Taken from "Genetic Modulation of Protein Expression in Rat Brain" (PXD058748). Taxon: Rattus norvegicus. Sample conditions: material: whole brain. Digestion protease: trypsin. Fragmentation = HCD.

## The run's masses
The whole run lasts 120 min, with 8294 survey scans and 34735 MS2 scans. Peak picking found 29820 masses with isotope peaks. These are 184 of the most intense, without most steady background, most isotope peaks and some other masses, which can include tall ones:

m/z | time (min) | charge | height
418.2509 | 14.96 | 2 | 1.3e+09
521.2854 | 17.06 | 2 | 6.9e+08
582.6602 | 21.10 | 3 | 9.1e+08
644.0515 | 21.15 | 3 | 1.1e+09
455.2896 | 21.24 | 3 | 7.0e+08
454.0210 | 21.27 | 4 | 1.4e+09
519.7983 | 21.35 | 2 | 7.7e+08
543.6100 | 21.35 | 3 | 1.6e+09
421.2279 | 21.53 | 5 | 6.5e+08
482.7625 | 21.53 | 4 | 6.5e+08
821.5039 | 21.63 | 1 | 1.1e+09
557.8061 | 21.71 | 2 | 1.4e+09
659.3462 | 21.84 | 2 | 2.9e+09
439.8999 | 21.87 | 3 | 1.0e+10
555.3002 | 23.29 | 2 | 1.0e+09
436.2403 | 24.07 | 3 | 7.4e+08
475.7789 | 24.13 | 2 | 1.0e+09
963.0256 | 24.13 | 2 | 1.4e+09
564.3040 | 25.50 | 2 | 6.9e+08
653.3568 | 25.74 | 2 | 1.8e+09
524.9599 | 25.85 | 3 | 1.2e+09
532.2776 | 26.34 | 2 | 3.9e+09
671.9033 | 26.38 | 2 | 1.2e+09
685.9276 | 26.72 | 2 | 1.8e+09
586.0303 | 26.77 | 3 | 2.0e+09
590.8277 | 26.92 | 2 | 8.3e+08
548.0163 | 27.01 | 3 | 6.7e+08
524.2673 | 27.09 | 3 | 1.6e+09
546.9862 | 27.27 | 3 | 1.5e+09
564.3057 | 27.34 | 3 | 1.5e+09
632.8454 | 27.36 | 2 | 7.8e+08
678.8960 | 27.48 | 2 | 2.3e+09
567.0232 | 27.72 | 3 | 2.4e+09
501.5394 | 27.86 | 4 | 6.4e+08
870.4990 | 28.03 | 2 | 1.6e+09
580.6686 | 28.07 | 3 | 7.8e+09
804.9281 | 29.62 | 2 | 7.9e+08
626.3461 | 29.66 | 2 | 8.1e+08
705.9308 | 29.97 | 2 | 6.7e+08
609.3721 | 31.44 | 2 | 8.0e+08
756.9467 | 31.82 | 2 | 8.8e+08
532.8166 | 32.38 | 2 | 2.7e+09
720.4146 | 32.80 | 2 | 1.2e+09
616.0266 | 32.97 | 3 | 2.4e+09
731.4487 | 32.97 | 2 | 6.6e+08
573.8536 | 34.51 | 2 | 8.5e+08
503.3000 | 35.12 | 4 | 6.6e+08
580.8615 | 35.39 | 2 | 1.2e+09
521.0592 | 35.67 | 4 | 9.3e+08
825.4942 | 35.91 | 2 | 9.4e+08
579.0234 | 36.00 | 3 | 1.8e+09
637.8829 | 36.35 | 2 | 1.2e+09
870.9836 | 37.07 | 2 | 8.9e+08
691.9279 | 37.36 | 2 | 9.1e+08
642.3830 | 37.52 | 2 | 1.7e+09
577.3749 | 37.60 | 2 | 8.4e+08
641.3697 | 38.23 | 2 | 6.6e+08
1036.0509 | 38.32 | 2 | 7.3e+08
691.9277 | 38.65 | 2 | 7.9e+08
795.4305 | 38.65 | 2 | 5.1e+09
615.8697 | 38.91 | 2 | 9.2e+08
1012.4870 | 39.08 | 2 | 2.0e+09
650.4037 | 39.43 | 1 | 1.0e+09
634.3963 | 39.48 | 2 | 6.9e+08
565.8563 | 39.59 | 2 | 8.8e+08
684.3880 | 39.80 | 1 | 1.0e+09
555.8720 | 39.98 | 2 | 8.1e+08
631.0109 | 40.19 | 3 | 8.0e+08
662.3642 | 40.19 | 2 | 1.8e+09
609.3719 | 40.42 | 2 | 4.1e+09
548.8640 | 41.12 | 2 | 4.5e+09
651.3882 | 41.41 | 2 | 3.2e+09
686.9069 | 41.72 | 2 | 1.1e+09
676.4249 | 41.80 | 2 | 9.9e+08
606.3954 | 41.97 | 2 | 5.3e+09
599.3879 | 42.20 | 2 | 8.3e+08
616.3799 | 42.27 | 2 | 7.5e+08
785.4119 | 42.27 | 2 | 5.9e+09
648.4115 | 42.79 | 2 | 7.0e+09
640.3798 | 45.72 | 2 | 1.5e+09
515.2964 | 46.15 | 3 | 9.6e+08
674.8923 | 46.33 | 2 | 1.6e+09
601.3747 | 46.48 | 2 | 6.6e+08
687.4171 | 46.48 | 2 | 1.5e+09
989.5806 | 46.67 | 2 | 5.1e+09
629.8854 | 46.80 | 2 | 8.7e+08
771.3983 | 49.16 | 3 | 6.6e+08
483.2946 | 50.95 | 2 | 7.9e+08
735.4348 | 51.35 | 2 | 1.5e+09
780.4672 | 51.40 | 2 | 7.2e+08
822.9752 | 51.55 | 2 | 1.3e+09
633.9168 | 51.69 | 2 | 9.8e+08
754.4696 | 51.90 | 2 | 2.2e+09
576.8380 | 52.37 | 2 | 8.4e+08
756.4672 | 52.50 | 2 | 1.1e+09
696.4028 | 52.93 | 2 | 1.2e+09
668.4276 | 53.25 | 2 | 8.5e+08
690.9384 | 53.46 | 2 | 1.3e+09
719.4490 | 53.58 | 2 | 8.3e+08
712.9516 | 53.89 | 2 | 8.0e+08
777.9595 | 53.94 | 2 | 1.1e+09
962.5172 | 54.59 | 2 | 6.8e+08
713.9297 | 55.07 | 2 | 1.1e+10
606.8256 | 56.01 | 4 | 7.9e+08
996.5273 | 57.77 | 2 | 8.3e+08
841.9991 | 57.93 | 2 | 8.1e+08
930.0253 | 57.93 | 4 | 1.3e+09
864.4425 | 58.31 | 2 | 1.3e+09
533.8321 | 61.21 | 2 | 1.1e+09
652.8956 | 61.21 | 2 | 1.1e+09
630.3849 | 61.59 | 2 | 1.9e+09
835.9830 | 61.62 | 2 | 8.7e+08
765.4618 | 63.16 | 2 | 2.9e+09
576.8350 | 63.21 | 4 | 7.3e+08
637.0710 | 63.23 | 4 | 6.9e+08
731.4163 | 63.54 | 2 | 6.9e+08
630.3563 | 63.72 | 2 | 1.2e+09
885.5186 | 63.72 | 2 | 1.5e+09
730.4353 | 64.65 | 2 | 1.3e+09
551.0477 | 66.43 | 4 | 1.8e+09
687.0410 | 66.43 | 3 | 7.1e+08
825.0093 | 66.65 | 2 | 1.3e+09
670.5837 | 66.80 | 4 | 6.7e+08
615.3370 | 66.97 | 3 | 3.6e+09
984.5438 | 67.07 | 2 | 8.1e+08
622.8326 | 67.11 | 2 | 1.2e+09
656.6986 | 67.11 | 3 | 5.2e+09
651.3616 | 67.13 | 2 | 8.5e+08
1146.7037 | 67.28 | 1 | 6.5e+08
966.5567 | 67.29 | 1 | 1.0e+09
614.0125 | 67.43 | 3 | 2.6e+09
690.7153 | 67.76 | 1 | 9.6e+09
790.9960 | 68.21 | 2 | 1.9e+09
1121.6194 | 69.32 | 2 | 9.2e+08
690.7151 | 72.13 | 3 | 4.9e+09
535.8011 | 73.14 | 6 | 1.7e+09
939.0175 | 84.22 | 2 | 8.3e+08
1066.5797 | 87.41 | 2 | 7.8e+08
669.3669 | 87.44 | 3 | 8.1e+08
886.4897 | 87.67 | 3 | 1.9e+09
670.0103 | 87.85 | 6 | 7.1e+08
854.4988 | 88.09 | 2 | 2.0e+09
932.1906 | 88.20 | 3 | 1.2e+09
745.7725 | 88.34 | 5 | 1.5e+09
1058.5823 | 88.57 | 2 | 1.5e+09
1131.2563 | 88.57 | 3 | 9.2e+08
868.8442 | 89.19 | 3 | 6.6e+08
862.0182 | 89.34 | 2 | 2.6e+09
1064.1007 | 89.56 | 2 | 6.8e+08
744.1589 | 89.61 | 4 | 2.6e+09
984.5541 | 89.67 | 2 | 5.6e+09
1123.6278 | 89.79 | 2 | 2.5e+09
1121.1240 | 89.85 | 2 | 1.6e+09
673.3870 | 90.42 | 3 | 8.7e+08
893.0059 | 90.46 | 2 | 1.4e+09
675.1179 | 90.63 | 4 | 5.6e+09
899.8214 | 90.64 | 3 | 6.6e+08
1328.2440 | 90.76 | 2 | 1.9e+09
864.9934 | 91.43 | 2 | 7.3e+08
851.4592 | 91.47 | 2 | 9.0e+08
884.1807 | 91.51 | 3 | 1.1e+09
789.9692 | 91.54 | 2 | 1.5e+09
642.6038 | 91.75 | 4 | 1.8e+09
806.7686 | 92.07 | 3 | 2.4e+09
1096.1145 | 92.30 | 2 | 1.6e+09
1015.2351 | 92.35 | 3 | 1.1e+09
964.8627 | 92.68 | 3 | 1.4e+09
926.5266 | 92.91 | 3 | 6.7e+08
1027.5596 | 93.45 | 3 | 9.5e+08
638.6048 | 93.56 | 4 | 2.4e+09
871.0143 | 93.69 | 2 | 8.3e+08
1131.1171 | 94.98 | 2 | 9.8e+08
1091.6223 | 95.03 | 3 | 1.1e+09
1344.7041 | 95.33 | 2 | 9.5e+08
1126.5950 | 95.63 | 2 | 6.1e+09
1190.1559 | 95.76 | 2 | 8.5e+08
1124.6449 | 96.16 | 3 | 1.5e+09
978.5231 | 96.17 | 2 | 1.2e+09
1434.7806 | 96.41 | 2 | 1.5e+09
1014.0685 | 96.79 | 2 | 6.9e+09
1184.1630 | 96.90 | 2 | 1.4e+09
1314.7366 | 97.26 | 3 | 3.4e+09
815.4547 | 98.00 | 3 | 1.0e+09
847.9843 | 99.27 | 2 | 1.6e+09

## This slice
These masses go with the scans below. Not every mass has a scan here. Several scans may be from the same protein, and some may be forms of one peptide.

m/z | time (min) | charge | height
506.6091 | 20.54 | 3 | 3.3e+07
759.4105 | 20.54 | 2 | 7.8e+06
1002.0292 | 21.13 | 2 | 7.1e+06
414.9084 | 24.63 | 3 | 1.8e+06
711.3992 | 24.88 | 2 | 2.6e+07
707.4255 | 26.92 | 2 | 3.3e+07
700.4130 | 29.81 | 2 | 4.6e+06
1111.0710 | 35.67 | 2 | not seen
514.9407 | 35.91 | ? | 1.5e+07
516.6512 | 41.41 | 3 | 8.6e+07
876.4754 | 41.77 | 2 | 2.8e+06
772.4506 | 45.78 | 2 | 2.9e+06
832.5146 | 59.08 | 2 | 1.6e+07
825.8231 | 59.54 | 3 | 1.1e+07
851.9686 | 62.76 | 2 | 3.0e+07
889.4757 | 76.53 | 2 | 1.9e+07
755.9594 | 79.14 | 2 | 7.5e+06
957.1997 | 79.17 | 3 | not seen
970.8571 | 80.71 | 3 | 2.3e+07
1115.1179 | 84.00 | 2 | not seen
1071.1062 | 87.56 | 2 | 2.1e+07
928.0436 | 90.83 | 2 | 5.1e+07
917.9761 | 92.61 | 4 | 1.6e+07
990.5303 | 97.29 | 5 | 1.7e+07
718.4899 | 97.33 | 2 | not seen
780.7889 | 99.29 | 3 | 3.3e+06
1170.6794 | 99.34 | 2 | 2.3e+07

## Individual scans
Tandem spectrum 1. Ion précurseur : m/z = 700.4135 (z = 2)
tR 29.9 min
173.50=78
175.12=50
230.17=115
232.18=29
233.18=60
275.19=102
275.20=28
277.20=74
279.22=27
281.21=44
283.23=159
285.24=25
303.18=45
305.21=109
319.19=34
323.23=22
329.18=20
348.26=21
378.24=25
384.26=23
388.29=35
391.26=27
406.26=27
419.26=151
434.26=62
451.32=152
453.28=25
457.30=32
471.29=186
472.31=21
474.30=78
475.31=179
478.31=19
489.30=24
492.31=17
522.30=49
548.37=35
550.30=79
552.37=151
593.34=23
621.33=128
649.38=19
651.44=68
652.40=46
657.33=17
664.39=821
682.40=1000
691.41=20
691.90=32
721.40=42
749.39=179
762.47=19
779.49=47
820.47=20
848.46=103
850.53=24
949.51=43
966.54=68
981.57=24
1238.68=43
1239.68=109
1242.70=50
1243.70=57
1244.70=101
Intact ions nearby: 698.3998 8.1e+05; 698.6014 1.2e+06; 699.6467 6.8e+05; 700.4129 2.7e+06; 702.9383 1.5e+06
Ranking:
* [TMTpro]-NMAQVTK[TMTpro] - high, 99%
Ions assigned: 305.21 [intact tag] | 329.18 [int QVT] | 391.26 [a1] | 419.26 [b1] | 451.32 [y1] | 522.30 [a2] | 550.30 [b2] | 552.37 [y2] | 593.34 [a3] | 621.33 [b3] | 651.44 [y3] | 691.41 [prec-18^2] | 691.90 [prec-17^2] | 721.40 [a4] | 749.39 [b4] | 762.47 [y4-17] | 779.49 [y4] | 820.47 [a5] | 848.46 [b5] | 850.53 [y5] | 949.51 [b6] | 981.57 [y6]

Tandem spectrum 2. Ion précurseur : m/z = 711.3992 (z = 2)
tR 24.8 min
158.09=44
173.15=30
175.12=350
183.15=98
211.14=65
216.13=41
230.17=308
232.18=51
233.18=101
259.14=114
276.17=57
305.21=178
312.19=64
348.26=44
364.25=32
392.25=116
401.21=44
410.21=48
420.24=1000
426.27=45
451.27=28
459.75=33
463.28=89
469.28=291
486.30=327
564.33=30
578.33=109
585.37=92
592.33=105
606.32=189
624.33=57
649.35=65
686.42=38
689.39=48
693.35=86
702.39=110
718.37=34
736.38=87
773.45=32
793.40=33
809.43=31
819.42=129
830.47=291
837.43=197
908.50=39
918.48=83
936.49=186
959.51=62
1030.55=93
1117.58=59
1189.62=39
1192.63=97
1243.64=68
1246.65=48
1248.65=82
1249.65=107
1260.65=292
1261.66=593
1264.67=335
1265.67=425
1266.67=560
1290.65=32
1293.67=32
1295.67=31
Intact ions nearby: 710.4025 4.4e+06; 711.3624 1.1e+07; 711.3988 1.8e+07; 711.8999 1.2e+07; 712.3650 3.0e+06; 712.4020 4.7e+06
Ranking:
* [TMTpro]-SAEGSTVPLTR - high, 99%
Ions assigned: 158.09 [y1-17] | 175.12 [y1] | 259.14 [y2-17] | 276.17 [y2] | 305.21 [intact tag] | 312.19 [int PLT] | 364.25 [a1] | 392.25 [b1] | 463.28 [b2] | 469.28 [y4-17] | 486.30 [y4] | 564.33 [a3] | 585.37 [y5] | 592.33 [b3] | 649.35 [b4] | 686.42 [y6] | 702.39 [prec-18^2] | 718.37 [b5-18] | 736.38 [b5] | 773.45 [y7] | 809.43 [a6] | 819.42 [b6-18] | 830.47 [y8] | 837.43 [b6] | 908.50 [a7] | 918.48 [b7-18] | 936.49 [b7] | 959.51 [y9] | 1030.55 [y10]

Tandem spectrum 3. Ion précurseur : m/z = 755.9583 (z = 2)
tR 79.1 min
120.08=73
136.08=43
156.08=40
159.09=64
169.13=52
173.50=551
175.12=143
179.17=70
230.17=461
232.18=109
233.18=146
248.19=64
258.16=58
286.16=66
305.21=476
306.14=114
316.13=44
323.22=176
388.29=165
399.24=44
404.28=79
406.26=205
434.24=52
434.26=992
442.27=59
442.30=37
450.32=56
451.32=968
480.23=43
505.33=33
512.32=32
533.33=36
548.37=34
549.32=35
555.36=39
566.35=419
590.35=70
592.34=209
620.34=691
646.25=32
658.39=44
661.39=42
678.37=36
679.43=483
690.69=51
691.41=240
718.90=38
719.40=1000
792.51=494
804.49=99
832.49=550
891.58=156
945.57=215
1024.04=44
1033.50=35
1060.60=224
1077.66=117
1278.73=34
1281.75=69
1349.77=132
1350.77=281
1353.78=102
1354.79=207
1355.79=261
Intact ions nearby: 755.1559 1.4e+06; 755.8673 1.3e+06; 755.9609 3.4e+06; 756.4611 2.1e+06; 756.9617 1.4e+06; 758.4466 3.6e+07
Ranking:
* [TMTpro]-EWVIIDK[TMTpro] - low, 50%
* [TMTpro]-EWVLLDK[TMTpro] - low, 50%
Leucine and isoleucine cannot be told apart here.
Ions assigned under the best match: 159.09 [immonium W] | 258.16 [int WV-28] | 286.16 [int WV] | 305.21 [intact tag] | 399.24 [int WVI] | 406.26 [a1] | 434.26 [b1] | 451.32 [y1] | 512.32 [int WVII] | 549.32 [y2-17] | 566.35 [y2] | 592.34 [a2] | 620.34 [b2] | 679.43 [y3] | 691.41 [a3] | 719.40 [b3] | 792.51 [y4] | 804.49 [a4] | 832.49 [b4] | 891.58 [y5] | 945.57 [b5] | 1060.60 [b6] | 1077.66 [y6]

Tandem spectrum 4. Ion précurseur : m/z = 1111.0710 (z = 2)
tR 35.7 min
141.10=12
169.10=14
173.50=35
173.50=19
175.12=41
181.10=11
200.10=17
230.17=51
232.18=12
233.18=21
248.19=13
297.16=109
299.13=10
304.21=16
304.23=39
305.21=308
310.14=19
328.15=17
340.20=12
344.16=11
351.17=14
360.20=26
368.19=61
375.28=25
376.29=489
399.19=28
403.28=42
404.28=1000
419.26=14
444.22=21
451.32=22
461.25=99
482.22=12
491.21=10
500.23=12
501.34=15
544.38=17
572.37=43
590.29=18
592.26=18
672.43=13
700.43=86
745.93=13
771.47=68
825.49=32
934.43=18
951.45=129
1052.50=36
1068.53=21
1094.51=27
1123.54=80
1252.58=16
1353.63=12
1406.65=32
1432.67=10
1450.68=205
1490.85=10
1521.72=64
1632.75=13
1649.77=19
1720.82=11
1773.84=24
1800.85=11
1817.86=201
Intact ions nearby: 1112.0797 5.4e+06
Ranking:
* [TMTpro]-VPAQAPTEATPTYETGQR - high, 99%
Ions assigned: 141.10 [int PA-28] | 169.10 [int PA] | 175.12 [y1] | 200.10 [int AQ] | 297.16 [int PAQ] | 305.21 [intact tag] | 310.14 [int PTE-18] | 328.15 [int PTE] | 360.20 [y3] | 368.19 [int PAQA] | 376.29 [a1] | 399.19 [int APTE] | 404.28 [b1] | 444.22 [y4-17] | 461.25 [y4] | 491.21 [int PTYE] | 500.23 [int PTEAT] | 501.34 [b2] | 544.38 [a3] | 572.37 [b3] | 590.29 [y5] | 592.26 [int PTYET] | 672.43 [a4] | 700.43 [b4] | 771.47 [b5] | 934.43 [y8-17] | 951.45 [y8] | 1052.50 [y9] | 1123.54 [y10] | 1252.58 [y11] | 1353.63 [y12] | 1432.67 [y13-18] | 1450.68 [y13] | 1521.72 [y14] | 1632.75 [y15-17] | 1649.77 [y15] | 1720.82 [y16] | 1800.85 [y17-17] | 1817.86 [y17]

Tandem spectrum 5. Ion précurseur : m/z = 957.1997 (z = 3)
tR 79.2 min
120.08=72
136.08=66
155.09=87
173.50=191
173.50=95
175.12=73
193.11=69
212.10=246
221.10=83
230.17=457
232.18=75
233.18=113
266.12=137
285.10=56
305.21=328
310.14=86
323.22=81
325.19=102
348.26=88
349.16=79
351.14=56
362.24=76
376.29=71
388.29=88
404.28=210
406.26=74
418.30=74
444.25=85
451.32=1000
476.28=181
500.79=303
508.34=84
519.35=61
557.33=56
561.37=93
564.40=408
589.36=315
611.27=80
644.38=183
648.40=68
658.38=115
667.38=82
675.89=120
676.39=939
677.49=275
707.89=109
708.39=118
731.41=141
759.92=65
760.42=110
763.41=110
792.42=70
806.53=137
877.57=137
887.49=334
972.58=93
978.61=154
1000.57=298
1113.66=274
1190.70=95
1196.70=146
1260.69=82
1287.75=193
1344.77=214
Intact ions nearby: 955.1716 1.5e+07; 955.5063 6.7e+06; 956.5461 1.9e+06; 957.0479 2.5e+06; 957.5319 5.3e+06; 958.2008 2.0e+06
Ranking:
* [TMTpro]-GNLSPNLLM[Oxidation]HQGPPDTAELIK[TMTpro] - high, 99%
Ions assigned: 212.10 [int PN] | 266.12 [int HQ] | 285.10 [int M[Oxidation]H] | 305.21 [intact tag] | 310.14 [int PPD] | 325.19 [int PNL] | 362.24 [b1] | 451.32 [y1] | 476.28 [b2] | 561.37 [a3] | 564.40 [y2] | 589.36 [b3] | 611.27 [int PPDTAE] | 644.38 [y9^2] | 648.40 [a4] | 658.38 [b4-18] | 676.39 [b4] | 677.49 [y3] | 763.41 [b11^2] | 806.53 [y4] | 877.57 [y5] | 887.49 [b6] | 972.58 [a7] | 978.61 [y6] | 1000.57 [b7] | 1113.66 [b8] | 1190.70 [y8] | 1196.70 [b9-64] | 1260.69 [b9] | 1287.75 [y9] | 1344.77 [y10]

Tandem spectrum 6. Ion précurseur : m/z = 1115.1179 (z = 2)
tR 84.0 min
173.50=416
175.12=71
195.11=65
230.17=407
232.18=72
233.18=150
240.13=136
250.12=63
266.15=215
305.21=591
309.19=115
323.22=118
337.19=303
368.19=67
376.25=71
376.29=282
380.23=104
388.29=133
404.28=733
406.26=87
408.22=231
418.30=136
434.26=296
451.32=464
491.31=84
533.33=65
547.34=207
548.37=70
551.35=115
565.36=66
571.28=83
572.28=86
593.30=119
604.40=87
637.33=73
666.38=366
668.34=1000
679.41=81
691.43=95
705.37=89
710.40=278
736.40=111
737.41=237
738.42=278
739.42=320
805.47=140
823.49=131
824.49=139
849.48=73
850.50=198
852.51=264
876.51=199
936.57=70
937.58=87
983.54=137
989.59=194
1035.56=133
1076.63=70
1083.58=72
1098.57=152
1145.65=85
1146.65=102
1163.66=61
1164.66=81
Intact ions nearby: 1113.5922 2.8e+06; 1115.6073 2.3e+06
Ranking:
* [TMTpro]-ELYLIGNLNSENNK[TMTpro] - high, 99%
Ions assigned: 305.21 [intact tag] | 406.26 [a1] | 434.26 [b1] | 451.32 [y1] | 547.34 [b2] | 565.36 [y2] | 679.41 [y3] | 710.40 [b3] | 805.47 [b4-18] | 823.49 [b4] | 824.49 [b4 iso1] | 936.57 [b5]

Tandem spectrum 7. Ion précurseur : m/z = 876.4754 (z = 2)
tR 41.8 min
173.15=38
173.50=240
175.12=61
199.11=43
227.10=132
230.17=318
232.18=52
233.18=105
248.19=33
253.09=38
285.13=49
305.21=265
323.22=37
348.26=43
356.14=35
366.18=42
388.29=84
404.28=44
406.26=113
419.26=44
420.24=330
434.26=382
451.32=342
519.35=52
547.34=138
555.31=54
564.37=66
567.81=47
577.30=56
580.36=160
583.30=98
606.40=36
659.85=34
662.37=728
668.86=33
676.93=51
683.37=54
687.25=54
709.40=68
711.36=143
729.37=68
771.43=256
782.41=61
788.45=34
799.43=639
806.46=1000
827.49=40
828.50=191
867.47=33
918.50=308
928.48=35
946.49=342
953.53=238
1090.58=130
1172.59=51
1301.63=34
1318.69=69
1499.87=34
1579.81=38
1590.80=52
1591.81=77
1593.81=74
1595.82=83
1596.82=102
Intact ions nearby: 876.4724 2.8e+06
Ranking:
* [TMTpro]-ELDHFPEEK[TMTpro] - high, 99%
Ions assigned: 199.11 [int PE-28] | 227.10 [int PE] | 253.09 [int DH] | 285.13 [int HF] | 305.21 [intact tag] | 356.14 [int PEE] | 366.18 [int LDH] | 406.26 [a1] | 434.26 [b1] | 451.32 [y1] | 519.35 [a2] | 547.34 [b2] | 580.36 [y2] | 659.85 [y8^2] | 662.37 [b3] | 709.40 [y3] | 771.43 [a4] | 788.45 [y4-18] | 799.43 [b4] | 806.46 [y4] | 867.47 [prec-18^2] | 918.50 [a5] | 928.48 [b5-18] | 946.49 [b5] | 953.53 [y5] | 1090.58 [y6] | 1172.59 [b7] | 1301.63 [b8] | 1318.69 [y8]

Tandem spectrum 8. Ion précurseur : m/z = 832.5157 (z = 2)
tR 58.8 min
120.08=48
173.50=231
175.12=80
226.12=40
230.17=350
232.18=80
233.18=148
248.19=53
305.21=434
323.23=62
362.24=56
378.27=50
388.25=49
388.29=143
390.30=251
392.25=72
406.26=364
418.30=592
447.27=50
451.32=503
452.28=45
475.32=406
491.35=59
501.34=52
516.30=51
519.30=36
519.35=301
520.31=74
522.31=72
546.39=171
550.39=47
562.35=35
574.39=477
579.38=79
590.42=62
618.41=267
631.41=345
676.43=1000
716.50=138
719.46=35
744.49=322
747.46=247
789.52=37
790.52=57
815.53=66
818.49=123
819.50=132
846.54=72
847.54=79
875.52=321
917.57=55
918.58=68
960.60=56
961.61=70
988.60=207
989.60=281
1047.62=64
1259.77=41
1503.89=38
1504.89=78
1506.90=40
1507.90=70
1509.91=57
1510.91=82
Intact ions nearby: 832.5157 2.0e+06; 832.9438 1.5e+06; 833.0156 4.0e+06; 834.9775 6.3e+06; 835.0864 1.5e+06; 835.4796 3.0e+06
Ranking:
* [TMTpro]-TLVEAGLPQK[TMTpro] - high, 99%
Ions assigned: 305.21 [intact tag] | 378.27 [a1] | 406.26 [b1] | 451.32 [y1] | 491.35 [a2] | 501.34 [b2-18] | 519.35 [b2] | 562.35 [y2-17] | 579.38 [y2] | 590.42 [a3] | 618.41 [b3] | 676.43 [y3] | 719.46 [a4] | 747.46 [b4] | 789.52 [y4] | 818.49 [b5] | 846.54 [y5] | 847.54 [y5 iso1] | 875.52 [b6] | 917.57 [y6] | 960.60 [a7] | 988.60 [b7]

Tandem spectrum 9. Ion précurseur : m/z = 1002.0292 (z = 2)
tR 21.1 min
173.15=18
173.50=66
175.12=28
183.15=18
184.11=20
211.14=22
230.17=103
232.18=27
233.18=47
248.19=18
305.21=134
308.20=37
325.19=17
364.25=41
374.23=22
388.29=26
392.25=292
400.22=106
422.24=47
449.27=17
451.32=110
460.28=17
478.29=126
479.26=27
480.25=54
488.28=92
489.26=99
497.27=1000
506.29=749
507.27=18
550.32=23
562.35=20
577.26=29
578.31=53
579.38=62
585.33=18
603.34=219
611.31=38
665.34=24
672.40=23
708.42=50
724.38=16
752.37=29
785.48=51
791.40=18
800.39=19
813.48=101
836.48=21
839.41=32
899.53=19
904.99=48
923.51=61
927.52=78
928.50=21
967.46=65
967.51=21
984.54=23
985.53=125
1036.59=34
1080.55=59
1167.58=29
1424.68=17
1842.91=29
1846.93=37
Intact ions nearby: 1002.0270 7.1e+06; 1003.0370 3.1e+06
Ranking:
* [TMTpro]-SGESSSQLSQEQK[TMTpro] - high, 99%
Ions assigned: 305.21 [intact tag] | 364.25 [a1] | 392.25 [b1] | 449.27 [b2] | 451.32 [y1] | 550.32 [a3] | 562.35 [y2-17] | 578.31 [b3] | 579.38 [y2] | 665.34 [b4] | 708.42 [y3] | 724.38 [a5] | 752.37 [b5] | 836.48 [y4] | 839.41 [b6] | 923.51 [y5] | 967.46 [b7] | 1036.59 [y6] | 1080.55 [b8] | 1167.58 [b9] | 1424.68 [b11]

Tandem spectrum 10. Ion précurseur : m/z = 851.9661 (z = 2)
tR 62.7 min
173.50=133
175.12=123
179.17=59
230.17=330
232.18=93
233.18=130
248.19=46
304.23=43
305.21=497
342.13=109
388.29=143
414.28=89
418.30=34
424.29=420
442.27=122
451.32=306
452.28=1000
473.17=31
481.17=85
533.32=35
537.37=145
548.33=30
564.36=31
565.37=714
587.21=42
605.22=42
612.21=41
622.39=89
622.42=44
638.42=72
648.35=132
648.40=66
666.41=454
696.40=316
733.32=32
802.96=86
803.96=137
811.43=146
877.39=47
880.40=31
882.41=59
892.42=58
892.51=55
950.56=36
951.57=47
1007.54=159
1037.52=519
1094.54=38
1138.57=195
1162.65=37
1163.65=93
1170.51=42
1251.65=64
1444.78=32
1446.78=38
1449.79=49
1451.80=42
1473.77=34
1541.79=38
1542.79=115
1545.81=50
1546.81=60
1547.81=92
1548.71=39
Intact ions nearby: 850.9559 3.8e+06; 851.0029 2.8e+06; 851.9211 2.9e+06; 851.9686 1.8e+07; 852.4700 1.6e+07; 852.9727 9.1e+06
Ranking:
* [TMTpro]-FITPEDMNK[TMTpro] - high, 99%
Ions assigned: 305.21 [intact tag] | 342.13 [int PED] | 424.29 [a1] | 451.32 [y1] | 452.28 [b1] | 473.17 [int PEDM] | 537.37 [a2] | 548.33 [y2-17] | 565.37 [b2] | 587.21 [int PEDMN] | 638.42 [a3] | 648.40 [b3-18] | 666.41 [b3] | 696.40 [y3] | 811.43 [y4] | 892.51 [b5] | 1007.54 [b6] | 1037.52 [y6] | 1138.57 [b7] | 1251.65 [y8]

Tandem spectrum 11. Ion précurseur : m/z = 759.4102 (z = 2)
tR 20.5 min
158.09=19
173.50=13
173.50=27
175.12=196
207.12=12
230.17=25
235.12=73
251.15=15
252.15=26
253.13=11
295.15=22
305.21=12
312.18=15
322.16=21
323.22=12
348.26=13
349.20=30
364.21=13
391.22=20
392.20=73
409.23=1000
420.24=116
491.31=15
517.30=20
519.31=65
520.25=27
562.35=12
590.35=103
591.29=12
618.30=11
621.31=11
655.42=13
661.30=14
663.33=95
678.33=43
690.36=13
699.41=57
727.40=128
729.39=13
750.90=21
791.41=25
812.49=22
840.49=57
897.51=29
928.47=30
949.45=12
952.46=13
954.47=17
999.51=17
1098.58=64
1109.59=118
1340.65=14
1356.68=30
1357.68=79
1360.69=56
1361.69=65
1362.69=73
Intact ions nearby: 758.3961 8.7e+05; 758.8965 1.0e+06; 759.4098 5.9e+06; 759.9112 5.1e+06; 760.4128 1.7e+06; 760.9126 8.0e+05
Ranking:
* [TMTpro]-DVAHLGPDPHR - high, 99%
Ions assigned: 158.09 [y1-17] | 175.12 [y1] | 207.12 [int PH-28] | 235.12 [int PH] | 251.15 [int HL] | 295.15 [y2-17] | 305.21 [intact tag] | 312.18 [y2] | 391.22 [y3-18] | 392.20 [y3-17] | 409.23 [y3] | 420.24 [b1] | 491.31 [a2] | 519.31 [b2] | 562.35 [a3] | 590.35 [b3] | 621.31 [y5] | 661.30 [y6-17] | 678.33 [y6] | 699.41 [a4] | 727.40 [b4] | 750.90 [prec-17^2] | 791.41 [y7] | 812.49 [a5] | 840.49 [b5] | 897.51 [b6] | 928.47 [y8] | 999.51 [y9] | 1098.58 [y10] | 1109.59 [b8]

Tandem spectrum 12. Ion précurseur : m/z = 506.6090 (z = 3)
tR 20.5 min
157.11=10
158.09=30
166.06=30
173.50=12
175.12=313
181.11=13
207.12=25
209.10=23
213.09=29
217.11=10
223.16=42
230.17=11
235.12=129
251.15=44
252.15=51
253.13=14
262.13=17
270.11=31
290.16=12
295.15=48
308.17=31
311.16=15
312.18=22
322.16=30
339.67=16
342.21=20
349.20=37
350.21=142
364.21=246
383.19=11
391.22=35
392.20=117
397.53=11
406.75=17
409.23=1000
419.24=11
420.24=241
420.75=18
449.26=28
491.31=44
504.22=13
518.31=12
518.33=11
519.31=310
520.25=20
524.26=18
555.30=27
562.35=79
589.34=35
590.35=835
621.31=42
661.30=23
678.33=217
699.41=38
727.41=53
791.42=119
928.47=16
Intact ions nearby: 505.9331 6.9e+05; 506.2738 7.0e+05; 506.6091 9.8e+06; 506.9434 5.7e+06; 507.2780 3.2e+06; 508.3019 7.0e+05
The same neutral mass as scan 11, in a different charge state and at about the same time. The peaks in common include that scan's b4, y1, y2, y3, y5, y6, y7 and y8.
Ranking:
* [TMTpro]-DVAHLGPDPHR - high, 99%
Ions assigned: 157.11 [y1-18] | 158.09 [y1-17] | 175.12 [y1] | 181.11 [int AH-28] | 207.12 [int PH-28] | 209.10 [int AH] | 213.09 [int PD] | 223.16 [int HL-28] | 235.12 [int PH] | 251.15 [int HL] | 270.11 [int GPD] | 295.15 [y2-17] | 308.17 [int VAH] | 311.16 [y5^2] | 312.18 [y2] | 339.67 [y6^2] | 364.21 [b4^2] | 383.19 [int LGPD] | 391.22 [y3-18] | 392.20 [y3-17] | 409.23 [y3] | 420.24 [b1] | 420.75 [b5^2] | 449.26 [b6^2] | 491.31 [a2] | 519.31 [b2] | 524.26 [y4] | 555.30 [b8^2] | 562.35 [a3] | 590.35 [b3] | 621.31 [y5] | 661.30 [y6-17] | 678.33 [y6] | 699.41 [a4] | 727.41 [b4] | 791.42 [y7] | 928.47 [y8]

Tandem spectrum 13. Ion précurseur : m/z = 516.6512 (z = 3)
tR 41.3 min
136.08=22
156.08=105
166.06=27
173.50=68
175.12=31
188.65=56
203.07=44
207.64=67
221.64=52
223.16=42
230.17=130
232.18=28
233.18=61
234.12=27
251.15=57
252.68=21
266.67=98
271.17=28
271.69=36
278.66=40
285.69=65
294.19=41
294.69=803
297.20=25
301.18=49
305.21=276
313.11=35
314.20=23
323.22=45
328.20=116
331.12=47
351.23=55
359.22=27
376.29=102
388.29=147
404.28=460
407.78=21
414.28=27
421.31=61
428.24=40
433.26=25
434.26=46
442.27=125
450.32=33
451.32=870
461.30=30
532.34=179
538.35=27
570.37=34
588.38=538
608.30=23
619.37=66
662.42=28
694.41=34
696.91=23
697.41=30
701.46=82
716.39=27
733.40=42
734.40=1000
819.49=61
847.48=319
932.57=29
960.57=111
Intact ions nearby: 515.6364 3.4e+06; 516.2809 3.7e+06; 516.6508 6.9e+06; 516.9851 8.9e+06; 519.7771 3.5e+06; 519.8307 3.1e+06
Ranking:
* [TMTpro]-VQSDLLHK[TMTpro] - high, 99%
Ions assigned: 203.07 [int SD] | 223.16 [int LH-28] | 251.15 [int LH] | 294.69 [y2^2] | 305.21 [intact tag] | 313.11 [int QSD-18] | 331.12 [int QSD] | 351.23 [y3^2] | 376.29 [a1] | 404.28 [b1] | 407.78 [y4^2] | 451.32 [y1] | 532.34 [b2] | 570.37 [y2-18] | 588.38 [y2] | 619.37 [b3] | 701.46 [y3] | 716.39 [b4-18] | 734.40 [b4] | 819.49 [a5] | 847.48 [b5] | 932.57 [a6] | 960.57 [b6]

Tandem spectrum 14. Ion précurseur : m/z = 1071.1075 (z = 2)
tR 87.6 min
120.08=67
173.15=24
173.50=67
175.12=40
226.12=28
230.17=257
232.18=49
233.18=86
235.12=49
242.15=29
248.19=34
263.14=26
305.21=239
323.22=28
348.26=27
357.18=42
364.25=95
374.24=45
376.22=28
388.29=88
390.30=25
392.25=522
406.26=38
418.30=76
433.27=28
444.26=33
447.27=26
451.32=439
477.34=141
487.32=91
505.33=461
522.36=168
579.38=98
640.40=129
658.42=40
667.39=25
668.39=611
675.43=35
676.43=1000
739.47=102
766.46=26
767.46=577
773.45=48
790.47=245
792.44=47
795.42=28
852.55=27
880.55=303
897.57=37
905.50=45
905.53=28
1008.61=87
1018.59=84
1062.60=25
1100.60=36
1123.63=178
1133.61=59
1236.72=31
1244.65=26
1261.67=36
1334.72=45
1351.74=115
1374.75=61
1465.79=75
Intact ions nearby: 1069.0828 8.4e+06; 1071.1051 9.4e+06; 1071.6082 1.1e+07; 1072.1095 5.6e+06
Ranking:
* [TMTpro]-SIYVLQDLDNPGAK[TMTpro] - high, 99%
Ions assigned: 226.12 [int PGA] | 242.15 [int LQ] | 263.14 [int YV] | 305.21 [intact tag] | 357.18 [int LQD] | 364.25 [a1] | 376.22 [int IYV] | 392.25 [b1] | 451.32 [y1] | 477.34 [a2] | 487.32 [b2-18] | 505.33 [b2] | 522.36 [y2] | 579.38 [y3] | 640.40 [a3] | 658.42 [y4-18] | 668.39 [b3] | 676.43 [y4] | 739.47 [a4] | 767.46 [b4] | 773.45 [y5-17] | 790.47 [y5] | 852.55 [a5] | 880.55 [b5] | 905.50 [y6] | 1008.61 [b6] | 1018.59 [y7] | 1062.60 [prec-17^2] | 1123.63 [b7] | 1133.61 [y8] | 1236.72 [b8] | 1244.65 [y9-17] | 1261.67 [y9] | 1334.72 [b9-17] | 1351.74 [b9] | 1374.75 [y10] | 1465.79 [b10]

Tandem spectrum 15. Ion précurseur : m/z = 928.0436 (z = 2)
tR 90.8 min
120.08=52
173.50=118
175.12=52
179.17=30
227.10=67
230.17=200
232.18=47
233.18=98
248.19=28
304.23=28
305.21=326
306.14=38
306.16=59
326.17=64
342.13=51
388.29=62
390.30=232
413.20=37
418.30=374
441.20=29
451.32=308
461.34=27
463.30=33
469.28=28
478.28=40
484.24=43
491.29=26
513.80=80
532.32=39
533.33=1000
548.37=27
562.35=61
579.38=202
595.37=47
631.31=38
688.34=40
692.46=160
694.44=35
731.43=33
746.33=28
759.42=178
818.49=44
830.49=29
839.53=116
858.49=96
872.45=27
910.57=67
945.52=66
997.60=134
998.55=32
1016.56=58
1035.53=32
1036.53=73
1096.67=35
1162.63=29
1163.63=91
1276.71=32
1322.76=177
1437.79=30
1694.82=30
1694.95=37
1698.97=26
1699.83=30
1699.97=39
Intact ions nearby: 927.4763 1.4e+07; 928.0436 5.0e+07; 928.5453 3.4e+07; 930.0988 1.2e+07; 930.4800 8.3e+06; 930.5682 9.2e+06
Ranking:
* [TMTpro]-IDPEVSAFLQK[TMTpro] - high, 99%
Ions assigned: 120.08 [immonium F] | 227.10 [int PE] | 305.21 [intact tag] | 306.14 [int SAF] | 326.17 [int PEV] | 342.13 [int DPE] | 390.30 [a1] | 413.20 [int PEVS] | 418.30 [b1] | 441.20 [int DPEV] | 451.32 [y1] | 484.24 [int PEVSA] | 533.33 [b2] | 562.35 [y2-17] | 579.38 [y2] | 631.31 [int PEVSAF] | 692.46 [y3] | 731.43 [a4] | 759.42 [b4] | 830.49 [a5] | 839.53 [y4] | 858.49 [b5] | 910.57 [y5] | 945.52 [b6] | 997.60 [y6] | 998.55 [b7-18] | 1016.56 [b7] | 1096.67 [y7] | 1163.63 [b8] | 1276.71 [b9] | 1322.76 [y9] | 1437.79 [y10]

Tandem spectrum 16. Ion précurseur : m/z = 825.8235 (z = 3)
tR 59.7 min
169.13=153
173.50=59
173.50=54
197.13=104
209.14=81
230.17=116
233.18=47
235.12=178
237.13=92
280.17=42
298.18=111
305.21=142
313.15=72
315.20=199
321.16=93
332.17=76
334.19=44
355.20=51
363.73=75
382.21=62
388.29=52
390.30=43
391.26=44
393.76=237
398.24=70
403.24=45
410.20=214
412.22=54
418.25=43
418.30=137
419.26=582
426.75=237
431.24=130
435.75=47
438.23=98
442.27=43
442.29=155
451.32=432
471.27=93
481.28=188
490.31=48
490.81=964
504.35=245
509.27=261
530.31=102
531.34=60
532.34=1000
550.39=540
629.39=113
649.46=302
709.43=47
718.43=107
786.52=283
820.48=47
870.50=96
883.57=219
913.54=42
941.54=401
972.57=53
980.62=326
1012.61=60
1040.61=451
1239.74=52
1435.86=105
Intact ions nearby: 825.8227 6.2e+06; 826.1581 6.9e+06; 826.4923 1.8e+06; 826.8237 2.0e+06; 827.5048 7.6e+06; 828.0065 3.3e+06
Ranking:
* [TMTpro]-NLPPSGAVPVTGTPPHVVK[TMTpro] - high, 99%
Ions assigned: 169.13 [int VP-28] | 197.13 [int VP] | 209.14 [int HV-28] | 235.12 [int PH] | 237.13 [int HV] | 280.17 [int PVT-18] | 298.18 [int PVT] | 305.21 [intact tag] | 313.15 [int PSGA] | 332.17 [int PPH] | 334.19 [int PHV] | 355.20 [int PVTG] | 391.26 [a1] | 393.76 [y4^2] | 410.20 [int PPSGA] | 412.22 [int PSGAV] | 419.26 [b1] | 431.24 [int PPHV] | 442.29 [y5^2] | 451.32 [y1] | 490.81 [y6^2] | 504.35 [a2] | 509.27 [int PPSGAV] | 530.31 [int PPHVV] | 532.34 [b2] | 550.39 [y2] | 629.39 [b3] | 649.46 [y3] | 718.43 [y11^2] | 786.52 [y4] | 870.50 [b6] | 883.57 [y5] | 913.54 [a7] | 941.54 [b7] | 972.57 [y17^2] | 980.62 [y6] | 1012.61 [a8] | 1040.61 [b8] | 1239.74 [y9] | 1435.86 [y11]

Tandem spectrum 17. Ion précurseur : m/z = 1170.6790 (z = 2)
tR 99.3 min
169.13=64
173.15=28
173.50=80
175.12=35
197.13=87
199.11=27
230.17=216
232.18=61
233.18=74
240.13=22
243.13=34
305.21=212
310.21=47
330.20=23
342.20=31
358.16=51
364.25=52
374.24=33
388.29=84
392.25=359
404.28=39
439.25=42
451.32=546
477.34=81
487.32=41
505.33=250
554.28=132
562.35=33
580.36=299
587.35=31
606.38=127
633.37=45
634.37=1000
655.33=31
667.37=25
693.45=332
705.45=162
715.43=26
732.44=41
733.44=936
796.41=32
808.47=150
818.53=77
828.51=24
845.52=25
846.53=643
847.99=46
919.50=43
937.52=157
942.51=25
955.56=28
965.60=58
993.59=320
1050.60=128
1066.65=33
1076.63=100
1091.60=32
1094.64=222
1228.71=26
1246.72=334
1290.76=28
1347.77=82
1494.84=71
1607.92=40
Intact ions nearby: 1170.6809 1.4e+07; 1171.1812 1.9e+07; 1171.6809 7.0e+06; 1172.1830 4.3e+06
Ranking:
* [TMTpro]-SLEVIFTPVIEDIEK[TMTpro] - high, 99%
Ions assigned: 169.13 [int PV-28] | 197.13 [int PV] | 199.11 [int TP] | 243.13 [int LE] | 305.21 [intact tag] | 310.21 [int PVI] | 342.20 [int LEV] | 358.16 [int IED] | 364.25 [a1] | 392.25 [b1] | 439.25 [int PVIE] | 451.32 [y1] | 477.34 [a2] | 487.32 [b2-18] | 505.33 [b2] | 554.28 [int PVIED] | 562.35 [y2-18] | 580.36 [y2] | 606.38 [a3] | 634.37 [b3] | 667.37 [int PVIEDI] | 693.45 [y3] | 705.45 [a4] | 715.43 [b4-18] | 733.44 [b4] | 808.47 [y4] | 818.53 [a5] | 828.51 [b5-18] | 846.53 [b5] | 919.50 [y5-18] | 937.52 [y5] | 965.60 [a6] | 993.59 [b6] | 1050.60 [y6] | 1066.65 [a7] | 1076.63 [b7-18] | 1094.64 [b7] | 1228.71 [y8-18] | 1246.72 [y8] | 1290.76 [b9] | 1347.77 [y9] | 1494.84 [y10] | 1607.92 [y11]

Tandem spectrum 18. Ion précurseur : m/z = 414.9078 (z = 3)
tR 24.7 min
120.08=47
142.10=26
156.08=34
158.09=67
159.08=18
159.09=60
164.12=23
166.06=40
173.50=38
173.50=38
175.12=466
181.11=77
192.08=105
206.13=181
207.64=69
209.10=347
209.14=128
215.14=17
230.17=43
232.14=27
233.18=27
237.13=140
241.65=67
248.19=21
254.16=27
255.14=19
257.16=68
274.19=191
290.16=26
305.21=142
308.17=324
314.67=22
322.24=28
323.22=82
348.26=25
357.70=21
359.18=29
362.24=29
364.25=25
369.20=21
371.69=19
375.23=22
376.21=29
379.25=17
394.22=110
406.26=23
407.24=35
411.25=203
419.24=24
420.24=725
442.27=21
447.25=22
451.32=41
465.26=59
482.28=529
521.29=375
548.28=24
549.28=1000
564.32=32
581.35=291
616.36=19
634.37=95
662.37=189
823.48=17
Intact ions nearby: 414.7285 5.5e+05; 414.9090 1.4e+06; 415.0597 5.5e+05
Ranking:
* [TMTpro]-DEIVAHVR - high, 99%
Ions assigned: 158.09 [y1-17] | 175.12 [y1] | 181.11 [int AH-28] | 206.13 [y3^2] | 209.10 [int AH] | 209.14 [int HV-28] | 237.13 [int HV] | 241.65 [y4^2] | 257.16 [y2-17] | 274.19 [y2] | 305.21 [intact tag] | 308.17 [int VAH] | 394.22 [y3-17] | 407.24 [int VAHV] | 411.25 [y3] | 420.24 [b1] | 465.26 [y4-17] | 482.28 [y4] | 521.29 [a2] | 549.28 [b2] | 564.32 [y5-17] | 581.35 [y5] | 634.37 [a3] | 662.37 [b3] | 823.48 [y7]

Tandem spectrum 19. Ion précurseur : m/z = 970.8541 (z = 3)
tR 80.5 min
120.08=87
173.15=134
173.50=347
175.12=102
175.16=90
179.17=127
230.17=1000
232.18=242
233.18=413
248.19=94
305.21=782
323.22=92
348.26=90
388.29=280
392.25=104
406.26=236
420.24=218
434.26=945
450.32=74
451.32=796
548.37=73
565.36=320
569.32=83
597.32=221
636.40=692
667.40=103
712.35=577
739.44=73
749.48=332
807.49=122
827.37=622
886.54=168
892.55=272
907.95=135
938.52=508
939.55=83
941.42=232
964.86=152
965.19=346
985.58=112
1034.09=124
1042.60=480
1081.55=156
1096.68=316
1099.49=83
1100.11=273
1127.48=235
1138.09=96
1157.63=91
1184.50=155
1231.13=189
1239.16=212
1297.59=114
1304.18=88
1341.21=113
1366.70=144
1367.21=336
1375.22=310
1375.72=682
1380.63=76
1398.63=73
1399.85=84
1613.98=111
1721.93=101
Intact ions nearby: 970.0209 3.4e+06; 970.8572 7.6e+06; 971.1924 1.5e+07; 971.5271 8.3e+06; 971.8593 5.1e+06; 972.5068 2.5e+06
Ranking:
* [TMTpro]-EYDDNGEGITIFRPLHLANK[TMTpro] - high, 99%
Ions assigned: 120.08 [immonium F] | 305.21 [intact tag] | 406.26 [a1] | 434.26 [b1] | 451.32 [y1] | 565.36 [y2] | 569.32 [a2] | 597.32 [b2] | 636.40 [y3] | 712.35 [b3] | 749.48 [y4] | 807.49 [y11^2] | 827.37 [b4] | 886.54 [y5] | 892.55 [y13^2] | 907.95 [b13^2] | 941.42 [b5] | 964.86 [prec-18^3] | 965.19 [prec-17^3] | 985.58 [y15^2] | 1034.09 [y16-17^2] | 1042.60 [y16^2] | 1081.55 [b16^2] | 1096.68 [y7] | 1099.49 [a7] | 1100.11 [y17^2] | 1127.48 [b7] | 1138.09 [b17^2] | 1157.63 [y18^2] | 1184.50 [b8] | 1239.16 [y19^2] | 1297.59 [b9] | 1380.63 [b10-18] | 1398.63 [b10] | 1399.85 [y9] | 1613.98 [y11]

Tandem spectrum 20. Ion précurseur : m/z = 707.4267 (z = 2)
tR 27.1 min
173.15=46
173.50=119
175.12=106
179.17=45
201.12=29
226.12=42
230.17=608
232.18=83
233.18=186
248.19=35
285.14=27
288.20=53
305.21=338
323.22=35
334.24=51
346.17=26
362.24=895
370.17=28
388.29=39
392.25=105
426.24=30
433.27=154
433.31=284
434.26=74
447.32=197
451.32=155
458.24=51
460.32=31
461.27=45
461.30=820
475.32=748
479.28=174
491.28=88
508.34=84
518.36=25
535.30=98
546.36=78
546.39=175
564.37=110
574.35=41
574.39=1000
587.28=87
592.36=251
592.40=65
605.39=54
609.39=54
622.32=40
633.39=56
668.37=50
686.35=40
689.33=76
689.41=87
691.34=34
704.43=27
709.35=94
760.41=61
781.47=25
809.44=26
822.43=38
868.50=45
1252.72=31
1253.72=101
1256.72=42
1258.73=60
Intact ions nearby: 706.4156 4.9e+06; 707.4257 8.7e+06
Ranking:
* [TMTpro]-GAISATTGK[TMTpro] - fairly high, 90%
Ions assigned: 305.21 [intact tag] | 334.24 [a1] | 362.24 [b1] | 426.24 [y6-17^2] | 433.27 [b2] | 433.31 [y1-18] | 451.32 [y1] | 508.34 [y2] | 518.36 [a3] | 546.36 [b3] | 592.36 [y3-17] | 605.39 [a4] | 609.39 [y3] | 633.39 [b4] | 704.43 [b5] | 781.47 [y5] | 868.50 [y6]

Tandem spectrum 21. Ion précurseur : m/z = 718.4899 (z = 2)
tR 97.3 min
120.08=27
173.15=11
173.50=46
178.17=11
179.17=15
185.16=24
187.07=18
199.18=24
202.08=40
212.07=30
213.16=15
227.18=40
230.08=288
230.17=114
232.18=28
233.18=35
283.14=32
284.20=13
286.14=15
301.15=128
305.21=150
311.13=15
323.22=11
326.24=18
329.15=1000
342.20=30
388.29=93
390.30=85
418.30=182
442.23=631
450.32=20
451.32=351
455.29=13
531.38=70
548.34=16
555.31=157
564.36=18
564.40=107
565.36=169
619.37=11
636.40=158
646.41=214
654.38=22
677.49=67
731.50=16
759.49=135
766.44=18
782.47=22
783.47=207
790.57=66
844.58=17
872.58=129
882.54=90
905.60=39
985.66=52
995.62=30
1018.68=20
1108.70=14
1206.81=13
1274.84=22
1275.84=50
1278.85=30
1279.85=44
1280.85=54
Ranking:
* [TMTpro]-LLDILLK[TMTpro] - low, 50%
* [TMTpro]-LIDLLIK[TMTpro] - low, 40%
Leucine and isoleucine cannot be told apart here.
Ions assigned under the best match: 305.21 [intact tag] | 342.20 [int LDI] | 390.30 [a1] | 418.30 [b1] | 451.32 [y1] | 455.29 [int LDIL] | 531.38 [b2] | 564.40 [y2] | 646.41 [b3] | 677.49 [y3] | 731.50 [a4] | 759.49 [b4] | 790.57 [y4] | 844.58 [a5] | 872.58 [b5] | 905.60 [y5] | 985.66 [b6] | 1018.68 [y6]

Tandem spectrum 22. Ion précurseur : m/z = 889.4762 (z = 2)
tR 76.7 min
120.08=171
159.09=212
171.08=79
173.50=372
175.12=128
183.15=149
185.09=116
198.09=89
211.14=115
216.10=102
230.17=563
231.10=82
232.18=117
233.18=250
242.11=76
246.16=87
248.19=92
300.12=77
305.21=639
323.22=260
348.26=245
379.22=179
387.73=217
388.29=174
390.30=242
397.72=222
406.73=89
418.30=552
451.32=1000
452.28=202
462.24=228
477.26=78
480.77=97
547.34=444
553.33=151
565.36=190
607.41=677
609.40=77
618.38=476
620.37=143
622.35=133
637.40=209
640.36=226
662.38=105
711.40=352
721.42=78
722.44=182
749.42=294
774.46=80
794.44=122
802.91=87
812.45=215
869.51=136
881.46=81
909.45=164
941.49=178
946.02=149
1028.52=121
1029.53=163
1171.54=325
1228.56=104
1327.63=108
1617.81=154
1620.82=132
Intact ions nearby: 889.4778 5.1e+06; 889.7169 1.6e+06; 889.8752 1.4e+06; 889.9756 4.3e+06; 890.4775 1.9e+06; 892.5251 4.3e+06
Ranking:
* [TMTpro]-LEAMC[Carbamidomethyl]FDGVK[TMTpro] - high, 99%
Ions assigned: 120.08 [immonium F] | 305.21 [intact tag] | 390.30 [a1] | 418.30 [b1] | 451.32 [y1] | 547.34 [b2] | 607.41 [y3] | 618.38 [b3] | 721.42 [a4] | 722.44 [y4] | 749.42 [b4] | 869.51 [y5] | 881.46 [a5] | 909.45 [b5] | 1029.53 [y6] | 1171.54 [b7] | 1228.56 [b8] | 1327.63 [b9]

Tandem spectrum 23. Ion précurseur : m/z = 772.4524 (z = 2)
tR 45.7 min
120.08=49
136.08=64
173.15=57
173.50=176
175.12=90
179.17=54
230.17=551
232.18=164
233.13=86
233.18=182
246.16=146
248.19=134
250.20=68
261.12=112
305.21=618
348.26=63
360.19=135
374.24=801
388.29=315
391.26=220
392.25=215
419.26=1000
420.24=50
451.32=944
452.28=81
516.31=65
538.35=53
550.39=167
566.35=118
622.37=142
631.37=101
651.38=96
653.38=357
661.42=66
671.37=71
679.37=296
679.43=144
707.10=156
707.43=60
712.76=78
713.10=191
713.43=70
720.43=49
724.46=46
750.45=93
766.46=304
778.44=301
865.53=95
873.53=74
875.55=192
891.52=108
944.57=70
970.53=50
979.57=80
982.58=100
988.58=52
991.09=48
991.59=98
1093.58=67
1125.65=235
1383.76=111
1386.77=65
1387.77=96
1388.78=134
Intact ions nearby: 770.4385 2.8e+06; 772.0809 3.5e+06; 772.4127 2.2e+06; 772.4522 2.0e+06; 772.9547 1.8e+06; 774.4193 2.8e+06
Ranking:
* [TMTpro]-NPYVLSDK[TMTpro] - high, 99%
Ions assigned: 136.08 [immonium Y] | 305.21 [intact tag] | 360.19 [int PYV] | 391.26 [a1] | 419.26 [b1] | 451.32 [y1] | 516.31 [b2] | 566.35 [y2] | 651.38 [a3] | 653.38 [y3] | 679.37 [b3] | 750.45 [a4] | 766.46 [y4] | 778.44 [b4] | 865.53 [y5] | 891.52 [b5] | 1093.58 [b7] | 1125.65 [y7]

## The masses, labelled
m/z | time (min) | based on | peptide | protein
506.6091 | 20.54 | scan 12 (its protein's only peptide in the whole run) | [TMTpro]-DVAHLGPDPHR | Dpysl2 (rests on one peptide)
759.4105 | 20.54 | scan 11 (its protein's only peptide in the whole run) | [TMTpro]-DVAHLGPDPHR | Dpysl2 (rests on one peptide)
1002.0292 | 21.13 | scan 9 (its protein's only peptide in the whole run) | [TMTpro]-SGESSSQLSQEQK[TMTpro] | Ppp1r21 (rests on one peptide)
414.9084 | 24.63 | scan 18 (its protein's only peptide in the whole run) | [TMTpro]-DEIVAHVR | Ndufaf1 (rests on one peptide)
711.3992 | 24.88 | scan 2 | [TMTpro]-SAEGSTVPLTR | Wdfy3
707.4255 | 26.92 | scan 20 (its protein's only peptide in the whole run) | [TMTpro]-GAISATTGK[TMTpro] | Tspyl4 (rests on one peptide)
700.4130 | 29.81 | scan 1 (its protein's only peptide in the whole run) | [TMTpro]-NMAQVTK[TMTpro] | Chmp1a (rests on one peptide)
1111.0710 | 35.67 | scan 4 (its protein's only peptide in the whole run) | [TMTpro]-VPAQAPTEATPTYETGQR | Tsc2 (rests on one peptide)
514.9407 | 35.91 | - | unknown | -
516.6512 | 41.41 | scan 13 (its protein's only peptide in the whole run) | [TMTpro]-VQSDLLHK[TMTpro] | Slc38a1 (rests on one peptide)
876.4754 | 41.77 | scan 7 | [TMTpro]-ELDHFPEEK[TMTpro] | Fech
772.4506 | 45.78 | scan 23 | [TMTpro]-NPYVLSDK[TMTpro] | Lnpep
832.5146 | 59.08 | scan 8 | [TMTpro]-TLVEAGLPQK[TMTpro] | a variant or close relative of Syncrip
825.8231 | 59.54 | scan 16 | [TMTpro]-NLPPSGAVPVTGTPPHVVK[TMTpro] | G3bp1
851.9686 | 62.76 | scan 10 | [TMTpro]-FITPEDMNK[TMTpro] | Hspa4l
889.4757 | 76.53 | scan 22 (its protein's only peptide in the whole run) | [TMTpro]-LEAMC[Carbamidomethyl]FDGVK[TMTpro] | Eif1ax (rests on one peptide)
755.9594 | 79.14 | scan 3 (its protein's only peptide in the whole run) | [TMTpro]-EWVIIDK[TMTpro] (I or L uncertain) | Ttbk1 (rests on one peptide)
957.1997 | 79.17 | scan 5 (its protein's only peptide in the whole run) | [TMTpro]-GNLSPNLLM[Oxidation]HQGPPDTAELIK[TMTpro] | Kgd4 (rests on one peptide)
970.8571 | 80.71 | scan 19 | [TMTpro]-EYDDNGEGITIFRPLHLANK[TMTpro] | Pdia3
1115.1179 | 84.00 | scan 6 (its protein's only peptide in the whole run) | [TMTpro]-ELYLIGNLNSENNK[TMTpro] | Lrrc8d (rests on one peptide)
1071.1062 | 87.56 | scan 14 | [TMTpro]-SIYVLQDLDNPGAK[TMTpro] | G22p1
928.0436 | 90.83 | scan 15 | [TMTpro]-IDPEVSAFLQK[TMTpro] | Pmm1
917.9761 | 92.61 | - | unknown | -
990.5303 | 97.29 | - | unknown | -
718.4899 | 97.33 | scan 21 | [TMTpro]-LLDILLK[TMTpro] (I or L uncertain) | Wdfy3 (or a close relative)
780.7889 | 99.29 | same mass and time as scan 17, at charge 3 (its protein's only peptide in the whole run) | [TMTpro]-SLEVIFTPVIEDIEK[TMTpro] | Vcam1 (rests on one peptide)
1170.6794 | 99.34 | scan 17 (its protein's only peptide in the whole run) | [TMTpro]-SLEVIFTPVIEDIEK[TMTpro] | Vcam1 (rests on one peptide)

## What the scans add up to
- Scans 2 and 21: 2 peptides of WD repeat and FYVE domain-containing protein 3 (Wdfy3, A0A8I6A7K7). These scans cover residues 1011-1021 and 1637-1643 of its 3525 residues. 1 of the peptides could also come from a close relative.